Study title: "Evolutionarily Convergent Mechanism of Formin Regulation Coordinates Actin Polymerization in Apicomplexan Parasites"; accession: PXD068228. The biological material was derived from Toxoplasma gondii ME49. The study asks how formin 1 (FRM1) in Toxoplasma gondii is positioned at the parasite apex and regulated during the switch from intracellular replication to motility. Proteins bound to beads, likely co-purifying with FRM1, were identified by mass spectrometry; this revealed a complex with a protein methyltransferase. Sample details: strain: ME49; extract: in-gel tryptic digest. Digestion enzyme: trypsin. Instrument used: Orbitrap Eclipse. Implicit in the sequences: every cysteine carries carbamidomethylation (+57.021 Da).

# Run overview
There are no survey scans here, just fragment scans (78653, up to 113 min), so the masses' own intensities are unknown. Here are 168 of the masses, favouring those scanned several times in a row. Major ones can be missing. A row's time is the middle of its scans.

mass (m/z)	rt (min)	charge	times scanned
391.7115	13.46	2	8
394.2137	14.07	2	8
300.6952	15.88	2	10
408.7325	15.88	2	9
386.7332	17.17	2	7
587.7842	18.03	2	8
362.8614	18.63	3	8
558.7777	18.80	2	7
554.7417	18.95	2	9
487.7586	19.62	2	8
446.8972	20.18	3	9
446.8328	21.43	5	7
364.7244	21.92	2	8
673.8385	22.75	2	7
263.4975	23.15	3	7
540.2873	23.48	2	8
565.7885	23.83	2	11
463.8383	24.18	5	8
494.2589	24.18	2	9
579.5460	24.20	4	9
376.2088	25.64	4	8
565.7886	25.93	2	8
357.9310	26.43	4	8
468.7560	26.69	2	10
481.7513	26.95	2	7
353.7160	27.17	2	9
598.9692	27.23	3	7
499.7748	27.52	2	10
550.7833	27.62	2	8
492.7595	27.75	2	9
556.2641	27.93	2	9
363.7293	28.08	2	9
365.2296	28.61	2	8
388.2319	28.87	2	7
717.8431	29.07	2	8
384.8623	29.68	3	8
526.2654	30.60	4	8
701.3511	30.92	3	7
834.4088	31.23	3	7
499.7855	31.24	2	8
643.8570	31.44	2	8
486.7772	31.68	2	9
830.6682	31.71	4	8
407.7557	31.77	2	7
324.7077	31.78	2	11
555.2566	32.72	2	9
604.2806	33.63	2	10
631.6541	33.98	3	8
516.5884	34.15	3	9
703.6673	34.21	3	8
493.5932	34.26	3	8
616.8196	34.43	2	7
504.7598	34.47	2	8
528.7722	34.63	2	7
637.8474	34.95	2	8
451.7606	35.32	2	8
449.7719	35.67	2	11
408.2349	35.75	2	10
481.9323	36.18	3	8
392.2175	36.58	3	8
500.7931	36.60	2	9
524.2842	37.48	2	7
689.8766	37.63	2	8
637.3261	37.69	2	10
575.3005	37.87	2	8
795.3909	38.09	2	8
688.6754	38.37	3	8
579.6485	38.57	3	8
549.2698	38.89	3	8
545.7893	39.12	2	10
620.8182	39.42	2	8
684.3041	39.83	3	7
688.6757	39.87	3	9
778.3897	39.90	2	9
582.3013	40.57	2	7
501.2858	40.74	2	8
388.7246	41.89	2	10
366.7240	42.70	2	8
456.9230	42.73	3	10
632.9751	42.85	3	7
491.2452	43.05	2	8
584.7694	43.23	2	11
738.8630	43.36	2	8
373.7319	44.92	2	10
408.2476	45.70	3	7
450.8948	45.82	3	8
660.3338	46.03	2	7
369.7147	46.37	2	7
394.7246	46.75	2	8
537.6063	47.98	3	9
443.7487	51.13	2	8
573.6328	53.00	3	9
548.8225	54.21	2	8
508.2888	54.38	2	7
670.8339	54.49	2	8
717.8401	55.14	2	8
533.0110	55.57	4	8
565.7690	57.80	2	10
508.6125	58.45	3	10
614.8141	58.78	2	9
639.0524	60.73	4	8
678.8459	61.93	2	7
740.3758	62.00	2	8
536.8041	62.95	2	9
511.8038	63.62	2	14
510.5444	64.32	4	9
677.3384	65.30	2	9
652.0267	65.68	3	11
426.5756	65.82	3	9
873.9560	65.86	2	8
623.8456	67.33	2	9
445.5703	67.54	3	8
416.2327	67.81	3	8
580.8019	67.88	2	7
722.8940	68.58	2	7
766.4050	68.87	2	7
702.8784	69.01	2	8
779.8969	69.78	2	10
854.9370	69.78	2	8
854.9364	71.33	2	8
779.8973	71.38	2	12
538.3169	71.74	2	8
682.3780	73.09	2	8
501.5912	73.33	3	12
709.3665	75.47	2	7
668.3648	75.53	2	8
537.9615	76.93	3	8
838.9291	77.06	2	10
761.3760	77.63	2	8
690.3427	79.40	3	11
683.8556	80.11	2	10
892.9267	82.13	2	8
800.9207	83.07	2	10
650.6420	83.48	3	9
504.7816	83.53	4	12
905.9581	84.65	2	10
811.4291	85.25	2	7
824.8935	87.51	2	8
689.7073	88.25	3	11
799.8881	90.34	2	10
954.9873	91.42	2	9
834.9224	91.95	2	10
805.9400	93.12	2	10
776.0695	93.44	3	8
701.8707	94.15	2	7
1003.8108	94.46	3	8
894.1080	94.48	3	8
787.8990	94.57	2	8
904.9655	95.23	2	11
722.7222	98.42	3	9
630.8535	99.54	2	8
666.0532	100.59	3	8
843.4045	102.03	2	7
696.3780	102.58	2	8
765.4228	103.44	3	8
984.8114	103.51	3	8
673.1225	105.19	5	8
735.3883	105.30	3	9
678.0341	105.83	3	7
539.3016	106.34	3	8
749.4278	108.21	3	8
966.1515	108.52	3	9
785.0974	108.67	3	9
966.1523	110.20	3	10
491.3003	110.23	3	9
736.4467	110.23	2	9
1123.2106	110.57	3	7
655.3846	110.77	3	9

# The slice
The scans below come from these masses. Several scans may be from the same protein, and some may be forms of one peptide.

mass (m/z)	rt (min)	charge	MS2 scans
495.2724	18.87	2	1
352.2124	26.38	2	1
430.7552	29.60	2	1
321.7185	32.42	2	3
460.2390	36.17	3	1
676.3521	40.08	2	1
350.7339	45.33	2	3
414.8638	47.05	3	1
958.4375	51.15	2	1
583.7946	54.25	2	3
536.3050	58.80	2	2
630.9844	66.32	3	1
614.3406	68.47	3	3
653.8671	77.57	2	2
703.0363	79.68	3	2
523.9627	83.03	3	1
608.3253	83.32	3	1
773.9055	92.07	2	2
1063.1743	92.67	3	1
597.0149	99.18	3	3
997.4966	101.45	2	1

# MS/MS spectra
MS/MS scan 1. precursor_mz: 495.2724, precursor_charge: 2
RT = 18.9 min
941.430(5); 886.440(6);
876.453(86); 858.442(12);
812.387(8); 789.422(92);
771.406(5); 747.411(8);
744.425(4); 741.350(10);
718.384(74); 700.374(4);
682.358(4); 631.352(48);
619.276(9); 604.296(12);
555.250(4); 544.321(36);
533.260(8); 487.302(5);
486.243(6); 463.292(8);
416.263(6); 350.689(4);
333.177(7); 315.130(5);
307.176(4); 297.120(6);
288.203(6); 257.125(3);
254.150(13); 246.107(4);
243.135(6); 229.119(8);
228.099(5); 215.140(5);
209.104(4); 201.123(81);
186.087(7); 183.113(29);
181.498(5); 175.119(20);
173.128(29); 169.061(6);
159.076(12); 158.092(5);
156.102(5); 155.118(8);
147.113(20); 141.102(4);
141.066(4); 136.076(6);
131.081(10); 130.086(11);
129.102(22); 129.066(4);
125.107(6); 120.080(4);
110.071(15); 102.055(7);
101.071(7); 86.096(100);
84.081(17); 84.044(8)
Call: LSASSGAQLR, probability 99%
From: Kinesin motor domain-containing protein (TGME49_267370, S8EYX5)
Interpreted peaks:
84.044: imm(Q-NH3)
86.096: imm(L/I)
101.071: imm(Q)
129.066: int GA
131.081: int SA-CO
141.066: int SA-H2O
158.092: y1-NH3
159.076: int SA
173.128: a2
175.119: y1
183.113: b2-H2O
201.123: b2
228.099: int SAS-H2O
246.107: int SAS
254.150: b3-H2O
257.125: int GAQ
288.203: y2
307.176: y6-H2O(2+)
350.689: y7-H2O(2+)
416.263: y3
487.302: y4
544.321: y5
631.352: y6
700.374: y7-H2O
718.384: y7
771.406: y8-H2O
789.422: y8
858.442: y9-H2O
876.453: y9

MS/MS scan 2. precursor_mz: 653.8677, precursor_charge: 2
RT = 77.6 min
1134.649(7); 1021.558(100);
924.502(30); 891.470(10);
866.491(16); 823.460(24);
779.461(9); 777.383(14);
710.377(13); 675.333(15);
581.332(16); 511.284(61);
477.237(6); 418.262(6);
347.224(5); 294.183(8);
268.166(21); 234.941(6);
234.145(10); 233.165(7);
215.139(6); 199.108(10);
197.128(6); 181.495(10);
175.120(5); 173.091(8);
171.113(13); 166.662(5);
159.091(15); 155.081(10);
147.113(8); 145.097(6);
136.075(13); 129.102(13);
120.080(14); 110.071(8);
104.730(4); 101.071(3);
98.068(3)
Call: ATLPTLEYALSK, probability 99%
From: Phosphoglycerate kinase (PGKI, A0A125YVB9)
Interpreted peaks:
129.102: y1-H2O
136.075: imm(Y)
145.097: a2
147.113: y1
155.081: b2-H2O
171.113: int PT-CO
173.091: b2
197.128: int TL-H2O
199.108: int PT
215.139: int TL
234.145: y2
268.166: b3-H2O
347.224: y3
418.262: y4
477.237: int LEYA
511.284: y9(2+)
581.332: y5
675.333: int PTLEYA
710.377: y6
823.460: y7
924.502: y8
1021.558: y9
1134.649: y10

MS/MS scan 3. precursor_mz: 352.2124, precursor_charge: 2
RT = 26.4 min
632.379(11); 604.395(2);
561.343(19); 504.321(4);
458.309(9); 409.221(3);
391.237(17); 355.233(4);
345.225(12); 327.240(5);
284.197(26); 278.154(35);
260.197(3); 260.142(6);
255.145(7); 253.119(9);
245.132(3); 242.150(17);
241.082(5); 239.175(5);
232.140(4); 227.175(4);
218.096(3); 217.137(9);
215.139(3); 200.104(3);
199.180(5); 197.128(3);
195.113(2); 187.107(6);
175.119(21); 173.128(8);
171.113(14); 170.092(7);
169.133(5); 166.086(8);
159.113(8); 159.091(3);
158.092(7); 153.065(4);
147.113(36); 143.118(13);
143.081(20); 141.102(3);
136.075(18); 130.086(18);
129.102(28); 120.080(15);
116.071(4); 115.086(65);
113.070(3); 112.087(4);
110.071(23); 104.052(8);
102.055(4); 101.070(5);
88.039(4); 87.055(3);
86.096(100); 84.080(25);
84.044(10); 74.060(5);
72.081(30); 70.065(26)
Call: AAGLLMK, probability 99%
From: Phosphoglycerate kinase (PGKI, A0A125YVB9)
Interpreted peaks:
84.080: imm(K-NH3)
86.096: imm(L/I)
104.052: imm(M)
115.086: a2
129.102: y1-H2O
130.086: y1-NH3
143.081: b2
143.118: int GL-CO
147.113: y1
171.113: int GL
199.180: int LL-CO
200.104: b3
217.137: int LM-CO
227.175: int LL
242.150: int AGL
245.132: int LM
260.142: y2-H2O
278.154: y2
284.197: int GLL
355.233: int AGLL
391.237: y3
504.321: y4
561.343: y5
632.379: y6

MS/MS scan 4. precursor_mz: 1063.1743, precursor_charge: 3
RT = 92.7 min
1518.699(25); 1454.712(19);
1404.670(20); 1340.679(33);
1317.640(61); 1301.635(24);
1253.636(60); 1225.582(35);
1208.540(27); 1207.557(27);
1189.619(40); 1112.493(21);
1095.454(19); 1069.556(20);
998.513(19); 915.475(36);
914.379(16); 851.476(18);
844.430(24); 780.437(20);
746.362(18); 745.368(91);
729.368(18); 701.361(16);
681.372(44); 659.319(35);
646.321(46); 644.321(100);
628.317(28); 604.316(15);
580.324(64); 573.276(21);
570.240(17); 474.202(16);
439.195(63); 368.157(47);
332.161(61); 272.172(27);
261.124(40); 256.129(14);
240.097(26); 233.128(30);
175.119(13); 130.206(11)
Call: QQQAMYTGFGLPYALNSPSAM(+15.99)AVTPGM(+15.99)APR, probability 90%
From: Uncharacterized protein (TGME49_231160, A0A125YPL6)
Interpreted peaks:
175.119: y1
233.128: int PY-CO
240.097: b2-NH3
256.129: int PSA
261.124: int PY
272.172: y2
332.161: int PYA
368.157: b3-NH3
439.195: b4-NH3
474.202: int PSAM(+15.99)A
570.240: b5-NH3
573.276: int PSAM(+15.99)AV
580.324: y6-CH4SO
644.321: y6
646.321: int PYALNS
659.319: y13(2+)
681.372: y7-CH4SO
745.368: y7
780.437: y8-CH4SO
844.430: y8
851.476: y9-CH4SO
915.475: y9
998.513: y10-CH4SO
1069.556: y11-CH4SO
1095.454: b10-NH3
1112.493: b10
1207.557: b11-H2O
1208.540: b11-NH3
1225.582: b11
1253.636: y13-CH4SO
1317.640: y13
1404.670: y14
1454.712: y15-CH4SO
1518.699: y15

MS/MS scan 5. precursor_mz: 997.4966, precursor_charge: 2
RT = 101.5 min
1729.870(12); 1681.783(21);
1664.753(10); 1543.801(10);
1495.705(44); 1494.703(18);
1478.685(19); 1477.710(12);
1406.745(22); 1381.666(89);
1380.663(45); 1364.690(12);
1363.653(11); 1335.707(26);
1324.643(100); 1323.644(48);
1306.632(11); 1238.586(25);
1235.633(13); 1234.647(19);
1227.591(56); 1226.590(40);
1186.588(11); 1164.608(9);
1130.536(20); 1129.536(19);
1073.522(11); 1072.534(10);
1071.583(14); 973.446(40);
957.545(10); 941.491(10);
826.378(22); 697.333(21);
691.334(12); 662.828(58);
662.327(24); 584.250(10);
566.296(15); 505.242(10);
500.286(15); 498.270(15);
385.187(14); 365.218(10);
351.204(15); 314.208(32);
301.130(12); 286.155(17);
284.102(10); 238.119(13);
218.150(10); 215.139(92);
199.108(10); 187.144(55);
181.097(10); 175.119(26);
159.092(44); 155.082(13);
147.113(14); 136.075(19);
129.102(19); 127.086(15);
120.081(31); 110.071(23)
Call: TLVWNGPPGVFEMSNFAK, probability 99%
From: Phosphoglycerate kinase (PGKI, A0A125YVB9)
Interpreted peaks:
120.081: imm(F)
127.086: int GP-CO
129.102: y1-H2O
147.113: y1
155.082: int GP
159.092: imm(W)
187.144: a2
215.139: b2
218.150: y2
286.155: int VW
301.130: int WN
314.208: b3
351.204: int PPGV
365.218: y3
498.270: int PPGVF
500.286: b4
566.296: y5
662.327: y12(2+)
697.333: y6
826.378: y7
973.446: y8
1129.536: y10
1130.536: y10 iso1
1226.590: y11
1227.591: y11 iso1
1323.644: y12
1363.653: y13-NH3
1380.663: y13
1494.703: y14

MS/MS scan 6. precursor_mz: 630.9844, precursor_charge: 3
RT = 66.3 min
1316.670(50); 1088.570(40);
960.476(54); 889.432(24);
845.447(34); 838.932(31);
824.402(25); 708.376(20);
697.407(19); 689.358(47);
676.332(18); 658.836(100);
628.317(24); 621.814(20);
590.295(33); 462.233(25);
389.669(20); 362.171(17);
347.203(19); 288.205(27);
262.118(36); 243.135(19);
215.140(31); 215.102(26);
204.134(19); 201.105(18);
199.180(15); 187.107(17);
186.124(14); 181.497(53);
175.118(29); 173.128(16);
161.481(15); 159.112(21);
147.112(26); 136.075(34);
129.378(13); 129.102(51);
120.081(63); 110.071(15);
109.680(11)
Call: VDFNVPMKDGVVQDATR, probability 99%
From: Phosphoglycerate kinase (PGKI, A0A125YVB9)
Interpreted peaks:
120.081: imm(F)
175.118: y1
187.107: a2
215.102: b2
262.118: int FN
347.203: y3
362.171: b3
462.233: y4
590.295: y5
628.317: int PMKDGV
658.836: y12(2+)
689.358: y6
708.376: y13(2+)
838.932: y15(2+)
845.447: y8
960.476: y9
1088.570: y10
1316.670: y12

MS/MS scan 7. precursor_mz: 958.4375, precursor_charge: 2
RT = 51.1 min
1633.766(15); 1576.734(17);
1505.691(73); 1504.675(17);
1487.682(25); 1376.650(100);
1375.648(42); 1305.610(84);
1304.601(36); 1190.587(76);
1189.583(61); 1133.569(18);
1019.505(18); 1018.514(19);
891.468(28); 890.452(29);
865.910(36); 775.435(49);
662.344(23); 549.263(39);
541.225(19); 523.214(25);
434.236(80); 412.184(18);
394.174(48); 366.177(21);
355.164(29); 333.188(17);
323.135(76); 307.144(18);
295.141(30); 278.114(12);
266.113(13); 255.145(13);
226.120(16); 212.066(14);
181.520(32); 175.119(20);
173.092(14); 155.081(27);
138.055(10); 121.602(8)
Call: EGPGAEADGNQDLLDTASR, probability 99%
From: Kinesin motor domain-containing protein (TGME49_267370, S8EYX5)
Interpreted peaks:
155.081: int GP
173.092: int TA
175.119: y1
226.120: int PGA
266.113: b3-H2O
323.135: b4-H2O
333.188: y3
394.174: b5-H2O
412.184: b5
434.236: y4
523.214: b6-H2O
541.225: b6
549.263: y5
662.344: y6
775.435: y7
890.452: y8
1018.514: y9
1189.583: y11
1190.587: y11 iso1
1304.601: y12
1375.648: y13
1487.682: y14-NH3
1504.675: y14

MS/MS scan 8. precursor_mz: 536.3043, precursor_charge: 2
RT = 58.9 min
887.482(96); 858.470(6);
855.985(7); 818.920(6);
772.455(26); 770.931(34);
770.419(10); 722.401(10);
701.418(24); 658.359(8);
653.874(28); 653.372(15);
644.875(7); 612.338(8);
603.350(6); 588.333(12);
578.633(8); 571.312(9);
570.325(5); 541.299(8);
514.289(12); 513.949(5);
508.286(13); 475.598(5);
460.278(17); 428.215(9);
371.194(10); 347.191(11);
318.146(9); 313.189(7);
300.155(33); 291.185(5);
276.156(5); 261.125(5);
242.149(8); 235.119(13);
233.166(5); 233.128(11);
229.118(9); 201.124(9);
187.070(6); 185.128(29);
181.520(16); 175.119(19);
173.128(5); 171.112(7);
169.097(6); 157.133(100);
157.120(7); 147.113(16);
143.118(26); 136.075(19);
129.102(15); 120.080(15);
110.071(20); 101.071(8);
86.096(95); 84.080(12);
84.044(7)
Call: ALDALQLAEK, probability 99%
From: Peroxiredoxin 6, putative (TGME49_309210, S8G3X4)
Interpreted peaks:
84.044: imm(E-H2O)
84.080: imm(K-NH3)
86.096: imm(L/I)
101.071: imm(Q)
129.102: y1-H2O
147.113: y1
157.133: a2
185.128: b2
187.070: int DA
201.124: int LD-CO
229.118: int LD
242.149: int LQ
276.156: y2
300.155: b3
313.189: int ALQ
347.191: y3
371.194: b4
428.215: int DALQ
460.278: y4
570.325: y5-H2O
571.312: y5-NH3
588.333: y5
612.338: b6
701.418: y6
772.455: y7
887.482: y8

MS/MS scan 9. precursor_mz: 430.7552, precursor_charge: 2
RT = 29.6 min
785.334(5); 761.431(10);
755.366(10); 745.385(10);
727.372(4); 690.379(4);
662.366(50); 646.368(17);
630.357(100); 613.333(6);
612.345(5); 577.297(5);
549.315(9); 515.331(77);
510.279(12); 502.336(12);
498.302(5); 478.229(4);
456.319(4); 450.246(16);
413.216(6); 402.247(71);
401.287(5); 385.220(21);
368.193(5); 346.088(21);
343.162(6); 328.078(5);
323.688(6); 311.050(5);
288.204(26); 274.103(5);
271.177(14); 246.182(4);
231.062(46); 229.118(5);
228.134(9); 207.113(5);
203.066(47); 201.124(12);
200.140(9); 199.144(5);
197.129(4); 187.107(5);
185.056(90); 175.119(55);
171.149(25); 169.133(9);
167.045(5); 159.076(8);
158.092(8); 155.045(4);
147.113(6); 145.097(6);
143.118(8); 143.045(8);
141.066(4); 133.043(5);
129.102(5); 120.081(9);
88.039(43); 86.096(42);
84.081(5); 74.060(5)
Call: VVCTIIR, probability 99%
From: Kinesin motor domain-containing protein (TGME49_267370, S8EYX5)
Interpreted peaks:
74.060: imm(T)
86.096: imm(L/I)
133.043: imm(C(cam))
158.092: y1-NH3
171.149: a2
175.119: y1
199.144: b2
271.177: y2-NH3
288.204: y2
401.287: y3
502.336: y4
662.366: y5
761.431: y6

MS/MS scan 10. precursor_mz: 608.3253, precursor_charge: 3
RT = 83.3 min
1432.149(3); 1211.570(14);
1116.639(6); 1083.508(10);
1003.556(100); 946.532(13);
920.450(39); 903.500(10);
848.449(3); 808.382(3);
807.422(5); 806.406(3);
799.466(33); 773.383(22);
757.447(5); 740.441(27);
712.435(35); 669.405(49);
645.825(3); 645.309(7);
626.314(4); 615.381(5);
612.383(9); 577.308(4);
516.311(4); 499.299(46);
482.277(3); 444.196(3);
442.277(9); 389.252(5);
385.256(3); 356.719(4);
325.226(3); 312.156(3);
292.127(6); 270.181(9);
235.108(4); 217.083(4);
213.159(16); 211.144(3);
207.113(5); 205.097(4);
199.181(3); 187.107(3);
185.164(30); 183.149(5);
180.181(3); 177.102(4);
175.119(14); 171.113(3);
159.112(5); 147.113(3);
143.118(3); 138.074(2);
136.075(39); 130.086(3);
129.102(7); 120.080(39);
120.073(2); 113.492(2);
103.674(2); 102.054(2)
Call: KPVDADFFYAGLGGPIR, probability 90%
From: Kinesin motor domain-containing protein (TGME49_267370, S8EYX5)
Interpreted peaks:
120.080: imm(F)
136.075: imm(Y)
143.118: int GL-CO
171.113: int GL
175.119: y1
183.149: int PI-CO
207.113: int YA-CO
211.144: int PI
235.108: int YA
292.127: int YAG
312.156: int PVD
325.226: b3
385.256: y3
442.277: y4
499.299: y5
612.383: y6
626.314: b6
669.405: y7
740.441: y8
773.383: b7
903.500: y9
920.450: b8
1083.508: b9
1211.570: b11

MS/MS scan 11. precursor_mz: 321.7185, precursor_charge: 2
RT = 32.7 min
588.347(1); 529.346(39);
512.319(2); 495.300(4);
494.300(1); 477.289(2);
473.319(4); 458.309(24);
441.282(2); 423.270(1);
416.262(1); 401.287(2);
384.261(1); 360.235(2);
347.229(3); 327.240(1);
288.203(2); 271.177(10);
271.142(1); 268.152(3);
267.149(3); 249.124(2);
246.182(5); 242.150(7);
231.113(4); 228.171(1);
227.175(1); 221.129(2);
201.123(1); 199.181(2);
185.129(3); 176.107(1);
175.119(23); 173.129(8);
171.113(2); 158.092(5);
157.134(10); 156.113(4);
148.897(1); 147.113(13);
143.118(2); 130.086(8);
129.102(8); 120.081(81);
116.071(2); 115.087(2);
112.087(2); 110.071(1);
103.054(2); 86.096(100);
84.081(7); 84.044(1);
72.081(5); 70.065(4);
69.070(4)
Call: not identified

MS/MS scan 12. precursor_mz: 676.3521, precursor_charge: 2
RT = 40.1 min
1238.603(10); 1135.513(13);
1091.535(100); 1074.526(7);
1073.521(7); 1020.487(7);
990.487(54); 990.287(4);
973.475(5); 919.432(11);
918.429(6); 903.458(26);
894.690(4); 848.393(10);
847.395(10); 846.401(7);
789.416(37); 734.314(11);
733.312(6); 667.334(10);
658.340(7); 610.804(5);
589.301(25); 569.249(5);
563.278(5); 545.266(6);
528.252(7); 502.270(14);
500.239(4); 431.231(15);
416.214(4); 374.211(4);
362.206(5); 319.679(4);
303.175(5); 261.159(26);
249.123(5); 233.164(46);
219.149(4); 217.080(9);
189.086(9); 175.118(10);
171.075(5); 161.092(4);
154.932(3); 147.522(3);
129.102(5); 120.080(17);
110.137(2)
Call: IFTSNLSSAGAQR, probability 99%
From: Bystin protein (TGME49_238240, A0A125YTA8)
Interpreted peaks:
120.080: imm(F)
161.092: int TS-CO
171.075: int TS-H2O
175.118: y1
189.086: int TS
233.164: a2
249.123: int FT
261.159: b2
303.175: y2
362.206: b3
374.211: y3
416.214: int TSNL
431.231: y4
502.270: y5
545.266: b5-H2O
563.278: b5
589.301: y6
610.804: y12-H2O(2+)
789.416: y8
903.458: y9
990.487: y10
1073.521: y11-H2O
1074.526: y11-H2O iso1
1091.535: y11
1238.603: y12

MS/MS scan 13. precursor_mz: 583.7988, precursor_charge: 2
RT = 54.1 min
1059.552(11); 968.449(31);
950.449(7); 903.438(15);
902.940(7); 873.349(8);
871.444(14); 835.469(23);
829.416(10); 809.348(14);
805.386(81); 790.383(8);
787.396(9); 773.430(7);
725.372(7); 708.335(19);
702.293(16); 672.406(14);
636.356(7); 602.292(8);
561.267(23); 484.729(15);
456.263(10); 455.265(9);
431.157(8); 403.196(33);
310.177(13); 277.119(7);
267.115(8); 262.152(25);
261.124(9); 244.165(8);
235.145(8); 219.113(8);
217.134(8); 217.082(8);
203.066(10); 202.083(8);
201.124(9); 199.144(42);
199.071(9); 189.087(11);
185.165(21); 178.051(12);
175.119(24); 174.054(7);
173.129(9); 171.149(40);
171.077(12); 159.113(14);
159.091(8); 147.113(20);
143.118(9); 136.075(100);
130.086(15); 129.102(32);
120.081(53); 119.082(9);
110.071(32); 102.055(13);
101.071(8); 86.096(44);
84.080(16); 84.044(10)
Call: VVYPFSPDSR, probability 99%
From: Kinesin motor domain-containing protein (TGME49_267370, S8EYX5)
Interpreted peaks:
120.081: imm(F)
136.075: imm(Y)
171.149: a2
175.119: y1
199.144: b2
203.066: int DS
261.124: int YP
262.152: y2
403.196: y7(2+)
484.729: y8(2+)
561.267: y5
708.335: y6
805.386: y7
968.449: y8

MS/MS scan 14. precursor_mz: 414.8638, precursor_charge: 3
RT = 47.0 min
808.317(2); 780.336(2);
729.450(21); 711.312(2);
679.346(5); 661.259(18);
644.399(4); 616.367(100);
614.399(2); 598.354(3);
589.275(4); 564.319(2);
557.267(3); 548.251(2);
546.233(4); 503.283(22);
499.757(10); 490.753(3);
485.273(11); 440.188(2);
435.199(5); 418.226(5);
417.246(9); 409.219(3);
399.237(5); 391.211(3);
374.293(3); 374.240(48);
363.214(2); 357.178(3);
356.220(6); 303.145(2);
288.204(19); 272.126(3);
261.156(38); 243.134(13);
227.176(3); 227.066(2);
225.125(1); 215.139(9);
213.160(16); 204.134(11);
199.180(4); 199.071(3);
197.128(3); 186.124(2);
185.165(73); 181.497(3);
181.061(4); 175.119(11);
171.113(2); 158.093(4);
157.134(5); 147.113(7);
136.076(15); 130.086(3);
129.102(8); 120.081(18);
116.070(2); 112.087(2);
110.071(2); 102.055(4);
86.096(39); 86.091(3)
Call: EDYRDFEIR, probability 99%
From: Kinesin motor domain-containing protein (TGME49_267370, S8EYX5)
Interpreted peaks:
86.096: imm(L/I)
102.055: a1
112.087: imm(R-NH3)
120.081: imm(F)
136.076: imm(Y)
158.093: y1-NH3
175.119: y1
227.066: b2-H2O
288.204: y2
399.237: y3-H2O
409.219: y6-H2O(2+)
417.246: y3
418.226: y6(2+)
435.199: int DYR
490.753: y7-H2O(2+)
499.757: y7(2+)
546.233: b4-H2O
548.251: int RDFE
557.267: y8(2+)
564.319: y4
661.259: b5-H2O
679.346: y5

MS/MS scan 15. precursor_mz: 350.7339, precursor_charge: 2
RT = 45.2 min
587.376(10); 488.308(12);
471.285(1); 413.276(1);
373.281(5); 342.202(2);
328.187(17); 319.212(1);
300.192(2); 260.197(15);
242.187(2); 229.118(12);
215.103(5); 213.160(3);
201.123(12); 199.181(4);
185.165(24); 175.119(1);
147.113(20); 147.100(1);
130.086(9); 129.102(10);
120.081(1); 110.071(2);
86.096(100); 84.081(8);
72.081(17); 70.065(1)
Call: no peptide assigned

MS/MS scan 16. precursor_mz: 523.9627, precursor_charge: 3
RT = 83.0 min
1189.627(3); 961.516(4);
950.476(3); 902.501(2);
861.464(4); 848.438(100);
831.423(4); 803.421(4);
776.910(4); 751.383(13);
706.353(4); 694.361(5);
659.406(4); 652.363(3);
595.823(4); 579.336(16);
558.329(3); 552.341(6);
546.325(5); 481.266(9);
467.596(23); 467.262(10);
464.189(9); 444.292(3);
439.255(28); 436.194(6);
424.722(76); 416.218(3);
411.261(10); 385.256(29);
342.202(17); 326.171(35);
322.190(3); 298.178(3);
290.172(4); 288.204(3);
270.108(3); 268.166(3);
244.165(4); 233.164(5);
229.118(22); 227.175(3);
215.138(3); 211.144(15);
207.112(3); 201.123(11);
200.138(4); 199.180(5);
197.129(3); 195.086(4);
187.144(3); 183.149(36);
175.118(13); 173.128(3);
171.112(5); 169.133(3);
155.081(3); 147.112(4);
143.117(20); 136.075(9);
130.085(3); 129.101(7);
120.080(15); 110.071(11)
Call: GLPLDLIPGDGHPLR, probability 99%
From: Kinesin motor domain-containing protein (TGME49_267370, S8EYX5)
Interpreted peaks:
110.071: imm(H)
143.117: a2
155.081: int PG
171.112: b2
175.118: y1
183.149: int LP-CO
195.086: int GH
199.180: int LI-CO
201.123: int LD-CO
211.144: int LP
227.175: int LI
229.118: int LD
268.166: b3
270.108: int PGD
288.204: y2
290.172: y5(2+)
326.171: int PLD
342.202: int LDL
385.256: y3
424.722: y8(2+)
439.255: int LPLD
464.189: int PGDGH
467.262: y13(3+)
481.266: y9(2+)
552.341: int PLDLI
579.336: y5
694.361: y6
751.383: y7
831.423: y8-NH3
848.438: y8
961.516: y9
1189.627: y11

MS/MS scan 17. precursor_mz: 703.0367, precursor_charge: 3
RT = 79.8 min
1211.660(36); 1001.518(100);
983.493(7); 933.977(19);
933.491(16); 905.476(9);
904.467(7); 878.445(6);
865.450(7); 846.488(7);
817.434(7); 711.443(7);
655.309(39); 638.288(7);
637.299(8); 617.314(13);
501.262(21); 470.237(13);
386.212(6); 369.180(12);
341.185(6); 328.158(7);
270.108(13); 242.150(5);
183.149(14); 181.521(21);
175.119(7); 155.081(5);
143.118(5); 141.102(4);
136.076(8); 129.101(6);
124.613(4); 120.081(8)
Call: GALPGDVTGQPLPSSIFASHR, probability 90%
From: Kinesin motor domain-containing protein (TGME49_267370, S8EYX5)
Interpreted peaks:
120.081: imm(F)
155.081: int PG
175.119: y1
242.150: b3
270.108: int PGD
369.180: int PGDV
501.262: y9(2+)
617.314: y5
817.434: y7
878.445: b10-H2O
904.467: y8
933.491: y18(2+)
983.493: y9-H2O
1001.518: y9
1211.660: y11

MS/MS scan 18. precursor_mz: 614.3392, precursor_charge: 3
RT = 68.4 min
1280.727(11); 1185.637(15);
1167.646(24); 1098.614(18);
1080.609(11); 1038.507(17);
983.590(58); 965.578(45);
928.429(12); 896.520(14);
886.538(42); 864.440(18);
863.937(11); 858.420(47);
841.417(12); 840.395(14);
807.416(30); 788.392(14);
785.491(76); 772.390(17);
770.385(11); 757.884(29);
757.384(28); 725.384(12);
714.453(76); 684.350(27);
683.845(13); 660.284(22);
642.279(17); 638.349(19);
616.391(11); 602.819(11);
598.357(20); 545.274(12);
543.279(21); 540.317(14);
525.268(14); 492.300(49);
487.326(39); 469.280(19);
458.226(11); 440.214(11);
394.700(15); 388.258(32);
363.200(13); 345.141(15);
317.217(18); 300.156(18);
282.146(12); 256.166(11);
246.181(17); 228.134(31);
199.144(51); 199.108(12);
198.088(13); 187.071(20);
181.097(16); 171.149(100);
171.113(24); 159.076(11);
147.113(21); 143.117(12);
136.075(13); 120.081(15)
Call: VVGTGELSDPTAVQVAAVK, probability 99%
From: Uncharacterized protein (TGME49_231160, A0A125YPL6)
Interpreted peaks:
143.117: int AV-CO
147.113: y1
159.076: int GT
171.113: int AV
171.149: a2
181.097: int PT-H2O
187.071: int GE
199.108: int PT
199.144: b2
228.134: int VQ
246.181: y2
256.166: b3
282.146: int GEL-H2O
300.156: int GEL
317.217: y3
345.141: int GTGE
388.258: y4
487.326: y5
492.300: y10(2+)
525.268: b6-H2O
543.279: b6
598.357: y6-NH3
638.349: b7-H2O
714.453: y7
725.384: b8-H2O
785.491: y8
858.420: b9
886.538: y9
965.578: y10-H2O
983.590: y10
1038.507: b11-H2O
1080.609: y11-H2O
1098.614: y11
1167.646: y12-H2O
1185.637: y12
1280.727: y13-H2O

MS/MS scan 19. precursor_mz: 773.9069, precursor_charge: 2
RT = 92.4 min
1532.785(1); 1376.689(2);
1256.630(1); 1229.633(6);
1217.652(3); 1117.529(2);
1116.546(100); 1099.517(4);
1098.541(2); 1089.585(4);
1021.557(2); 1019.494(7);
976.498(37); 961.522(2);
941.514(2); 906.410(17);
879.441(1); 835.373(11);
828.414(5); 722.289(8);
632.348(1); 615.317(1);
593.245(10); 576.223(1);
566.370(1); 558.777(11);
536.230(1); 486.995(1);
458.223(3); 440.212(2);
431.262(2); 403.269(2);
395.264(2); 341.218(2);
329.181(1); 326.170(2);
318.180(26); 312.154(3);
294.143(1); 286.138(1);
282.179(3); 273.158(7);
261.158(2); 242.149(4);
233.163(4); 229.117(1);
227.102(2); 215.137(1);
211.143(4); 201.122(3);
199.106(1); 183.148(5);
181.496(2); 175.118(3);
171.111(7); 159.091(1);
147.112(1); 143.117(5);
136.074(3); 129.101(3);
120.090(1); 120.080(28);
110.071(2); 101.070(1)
Call: GIFLPLALEGCSNR, probability 99%
From: Bystin protein (TGME49_238240, A0A125YTA8)
Interpreted peaks:
120.080: imm(F)
143.117: a2
171.111: b2
175.118: y1
183.148: int LP-CO
211.143: int LP
233.163: int IF-CO
261.158: int IF
282.179: int PLA
318.180: b3
395.264: int LPLA
403.269: a4
431.262: b4
536.230: y4
558.777: y10(2+)
576.223: y5-NH3
593.245: y5
615.317: y11(2+)
722.289: y6
835.373: y7
906.410: y8
1019.494: y9
1098.541: y10-H2O
1099.517: y10-NH3
1116.546: y10
1229.633: y11
1376.689: y12

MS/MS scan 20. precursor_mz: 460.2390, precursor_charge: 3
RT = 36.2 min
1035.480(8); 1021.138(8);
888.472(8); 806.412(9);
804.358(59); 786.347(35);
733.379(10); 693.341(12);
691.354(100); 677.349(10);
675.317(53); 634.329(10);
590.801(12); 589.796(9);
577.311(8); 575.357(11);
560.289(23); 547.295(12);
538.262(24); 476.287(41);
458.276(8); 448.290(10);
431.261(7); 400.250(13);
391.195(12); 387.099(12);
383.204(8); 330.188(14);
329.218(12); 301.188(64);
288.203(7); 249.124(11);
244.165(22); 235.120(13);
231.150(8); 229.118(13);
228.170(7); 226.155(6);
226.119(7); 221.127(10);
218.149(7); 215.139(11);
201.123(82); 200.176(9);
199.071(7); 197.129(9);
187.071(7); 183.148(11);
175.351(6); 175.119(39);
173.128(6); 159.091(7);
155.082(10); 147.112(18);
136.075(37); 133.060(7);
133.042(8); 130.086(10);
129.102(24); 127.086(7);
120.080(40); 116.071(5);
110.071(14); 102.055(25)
Call: KVTFVEDCVGPK, probability 99%
From: Phosphoglycerate kinase (PGKI, A0A125YVB9)
Interpreted peaks:
102.055: imm(E)
120.080: imm(F)
129.102: y1-H2O
130.086: y1-NH3
133.042: imm(C(cam))
147.112: y1
200.176: a2
226.155: y2-H2O
228.170: b2
244.165: y2
301.188: y3
329.218: b3
400.250: y4
448.290: a4
458.276: b4-H2O
476.287: b4
560.289: y5
575.357: b5
675.317: y6
786.347: y7-H2O
804.358: y7

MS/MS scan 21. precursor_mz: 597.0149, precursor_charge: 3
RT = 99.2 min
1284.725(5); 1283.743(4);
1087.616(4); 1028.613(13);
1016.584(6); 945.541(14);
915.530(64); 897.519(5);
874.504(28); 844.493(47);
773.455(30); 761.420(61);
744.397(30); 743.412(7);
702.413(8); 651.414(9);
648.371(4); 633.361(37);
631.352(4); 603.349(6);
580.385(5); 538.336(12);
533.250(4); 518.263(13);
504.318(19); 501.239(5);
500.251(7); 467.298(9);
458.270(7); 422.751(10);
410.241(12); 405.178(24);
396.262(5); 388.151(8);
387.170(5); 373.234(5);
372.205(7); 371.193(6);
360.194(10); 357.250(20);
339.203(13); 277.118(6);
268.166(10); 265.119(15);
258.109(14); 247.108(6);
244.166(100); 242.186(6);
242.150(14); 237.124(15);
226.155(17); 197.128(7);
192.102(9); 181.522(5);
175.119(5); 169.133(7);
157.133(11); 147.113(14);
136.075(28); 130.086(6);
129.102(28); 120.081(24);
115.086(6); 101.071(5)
Call: YTLKPVAAALQEFLPK, probability 99%
From: Phosphoglycerate kinase (PGKI, A0A125YVB9)
Interpreted peaks:
101.071: imm(Q)
120.081: imm(F)
129.102: y1-H2O
130.086: y1-NH3
136.075: imm(Y)
147.113: y1
169.133: int PV-CO
197.128: int PV
226.155: y2-H2O
237.124: a2
242.150: int LQ
242.186: int LK
244.166: y2
247.108: b2-H2O
258.109: int QE
265.119: b2
268.166: int PVA
277.118: int EF
339.203: int PVAA
357.250: y3
360.194: b3-H2O
371.193: int LQE
372.205: y6-H2O(2+)
396.262: int KPVA
405.178: int QEF
410.241: int PVAAA
422.751: b8(2+)
458.270: b9(2+)
504.318: y4
518.263: int LQEF
603.349: b5
633.361: y5
702.413: b6
743.412: y6-H2O
744.397: y6-NH3
761.420: y6
773.455: b7
844.493: b8
874.504: y7
897.519: b9-H2O
915.530: b9
945.541: y8
1016.584: y9
1028.613: b10
1087.616: y10
1283.743: y12

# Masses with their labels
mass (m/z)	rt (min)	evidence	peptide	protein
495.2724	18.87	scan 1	LSASSGAQLR	Kinesin motor domain-containing protein (S8EYX5)
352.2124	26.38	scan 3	AAGLLMK	PGKI
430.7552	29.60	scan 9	VVCTIIR	Kinesin motor domain-containing protein (S8EYX5)
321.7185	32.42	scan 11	no label	-
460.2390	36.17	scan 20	KVTFVEDCVGPK	PGKI
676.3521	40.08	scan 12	IFTSNLSSAGAQR	Bystin protein (A0A125YTA8)
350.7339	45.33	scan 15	no label	-
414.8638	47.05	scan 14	EDYRDFEIR	Kinesin motor domain-containing protein (S8EYX5)
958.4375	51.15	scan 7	EGPGAEADGNQDLLDTASR	Kinesin motor domain-containing protein (S8EYX5)
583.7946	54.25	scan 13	VVYPFSPDSR	Kinesin motor domain-containing protein (S8EYX5)
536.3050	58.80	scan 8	ALDALQLAEK	Peroxiredoxin 6, putative (S8G3X4)
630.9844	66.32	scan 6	VDFNVPMKDGVVQDATR	PGKI
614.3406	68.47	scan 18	VVGTGELSDPTAVQVAAVK	Uncharacterized protein (A0A125YPL6)
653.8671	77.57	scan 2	ATLPTLEYALSK	PGKI
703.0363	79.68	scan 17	GALPGDVTGQPLPSSIFASHR	Kinesin motor domain-containing protein (S8EYX5)
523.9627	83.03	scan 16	GLPLDLIPGDGHPLR	Kinesin motor domain-containing protein (S8EYX5)
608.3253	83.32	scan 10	KPVDADFFYAGLGGPIR	Kinesin motor domain-containing protein (S8EYX5)
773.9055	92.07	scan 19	GIFLPLALEGCSNR	Bystin protein (A0A125YTA8)
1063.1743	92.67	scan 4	QQQAMYTGFGLPYALNSPSAM(+15.99)AVTPGM(+15.99)APR	Uncharacterized protein (A0A125YPL6)
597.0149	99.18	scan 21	YTLKPVAAALQEFLPK	PGKI
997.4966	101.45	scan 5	TLVWNGPPGVFEMSNFAK	PGKI

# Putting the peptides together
- Scans 1, 7, 9, 10, 13, 14, 16 and 17: 8 peptides of Kinesin motor domain-containing protein (TGME49_267370, S8EYX5). These scans cover residues 1032-1050, 1843-1849, 1853-1867, 1872-1902, 1927-1936, 1960-1968 and 1976-1992 of its 2395 residues.
- Scans 2, 3, 5, 6, 20 and 21: 6 peptides of Phosphoglycerate kinase (PGKI, A0A125YVB9). These scans cover residues 24-40, 43-54, 76-103, 185-191 and 333-350 of its 417 residues.
- Scans 4 and 18: 2 peptides of Uncharacterized protein (TGME49_231160, A0A125YPL6). These scans cover residues 53-101 of its 178 residues.
- Scans 12 and 19: 2 peptides of Bystin protein (TGME49_238240, A0A125YTA8). These scans cover residues 237-249 and 290-303 of its 453 residues.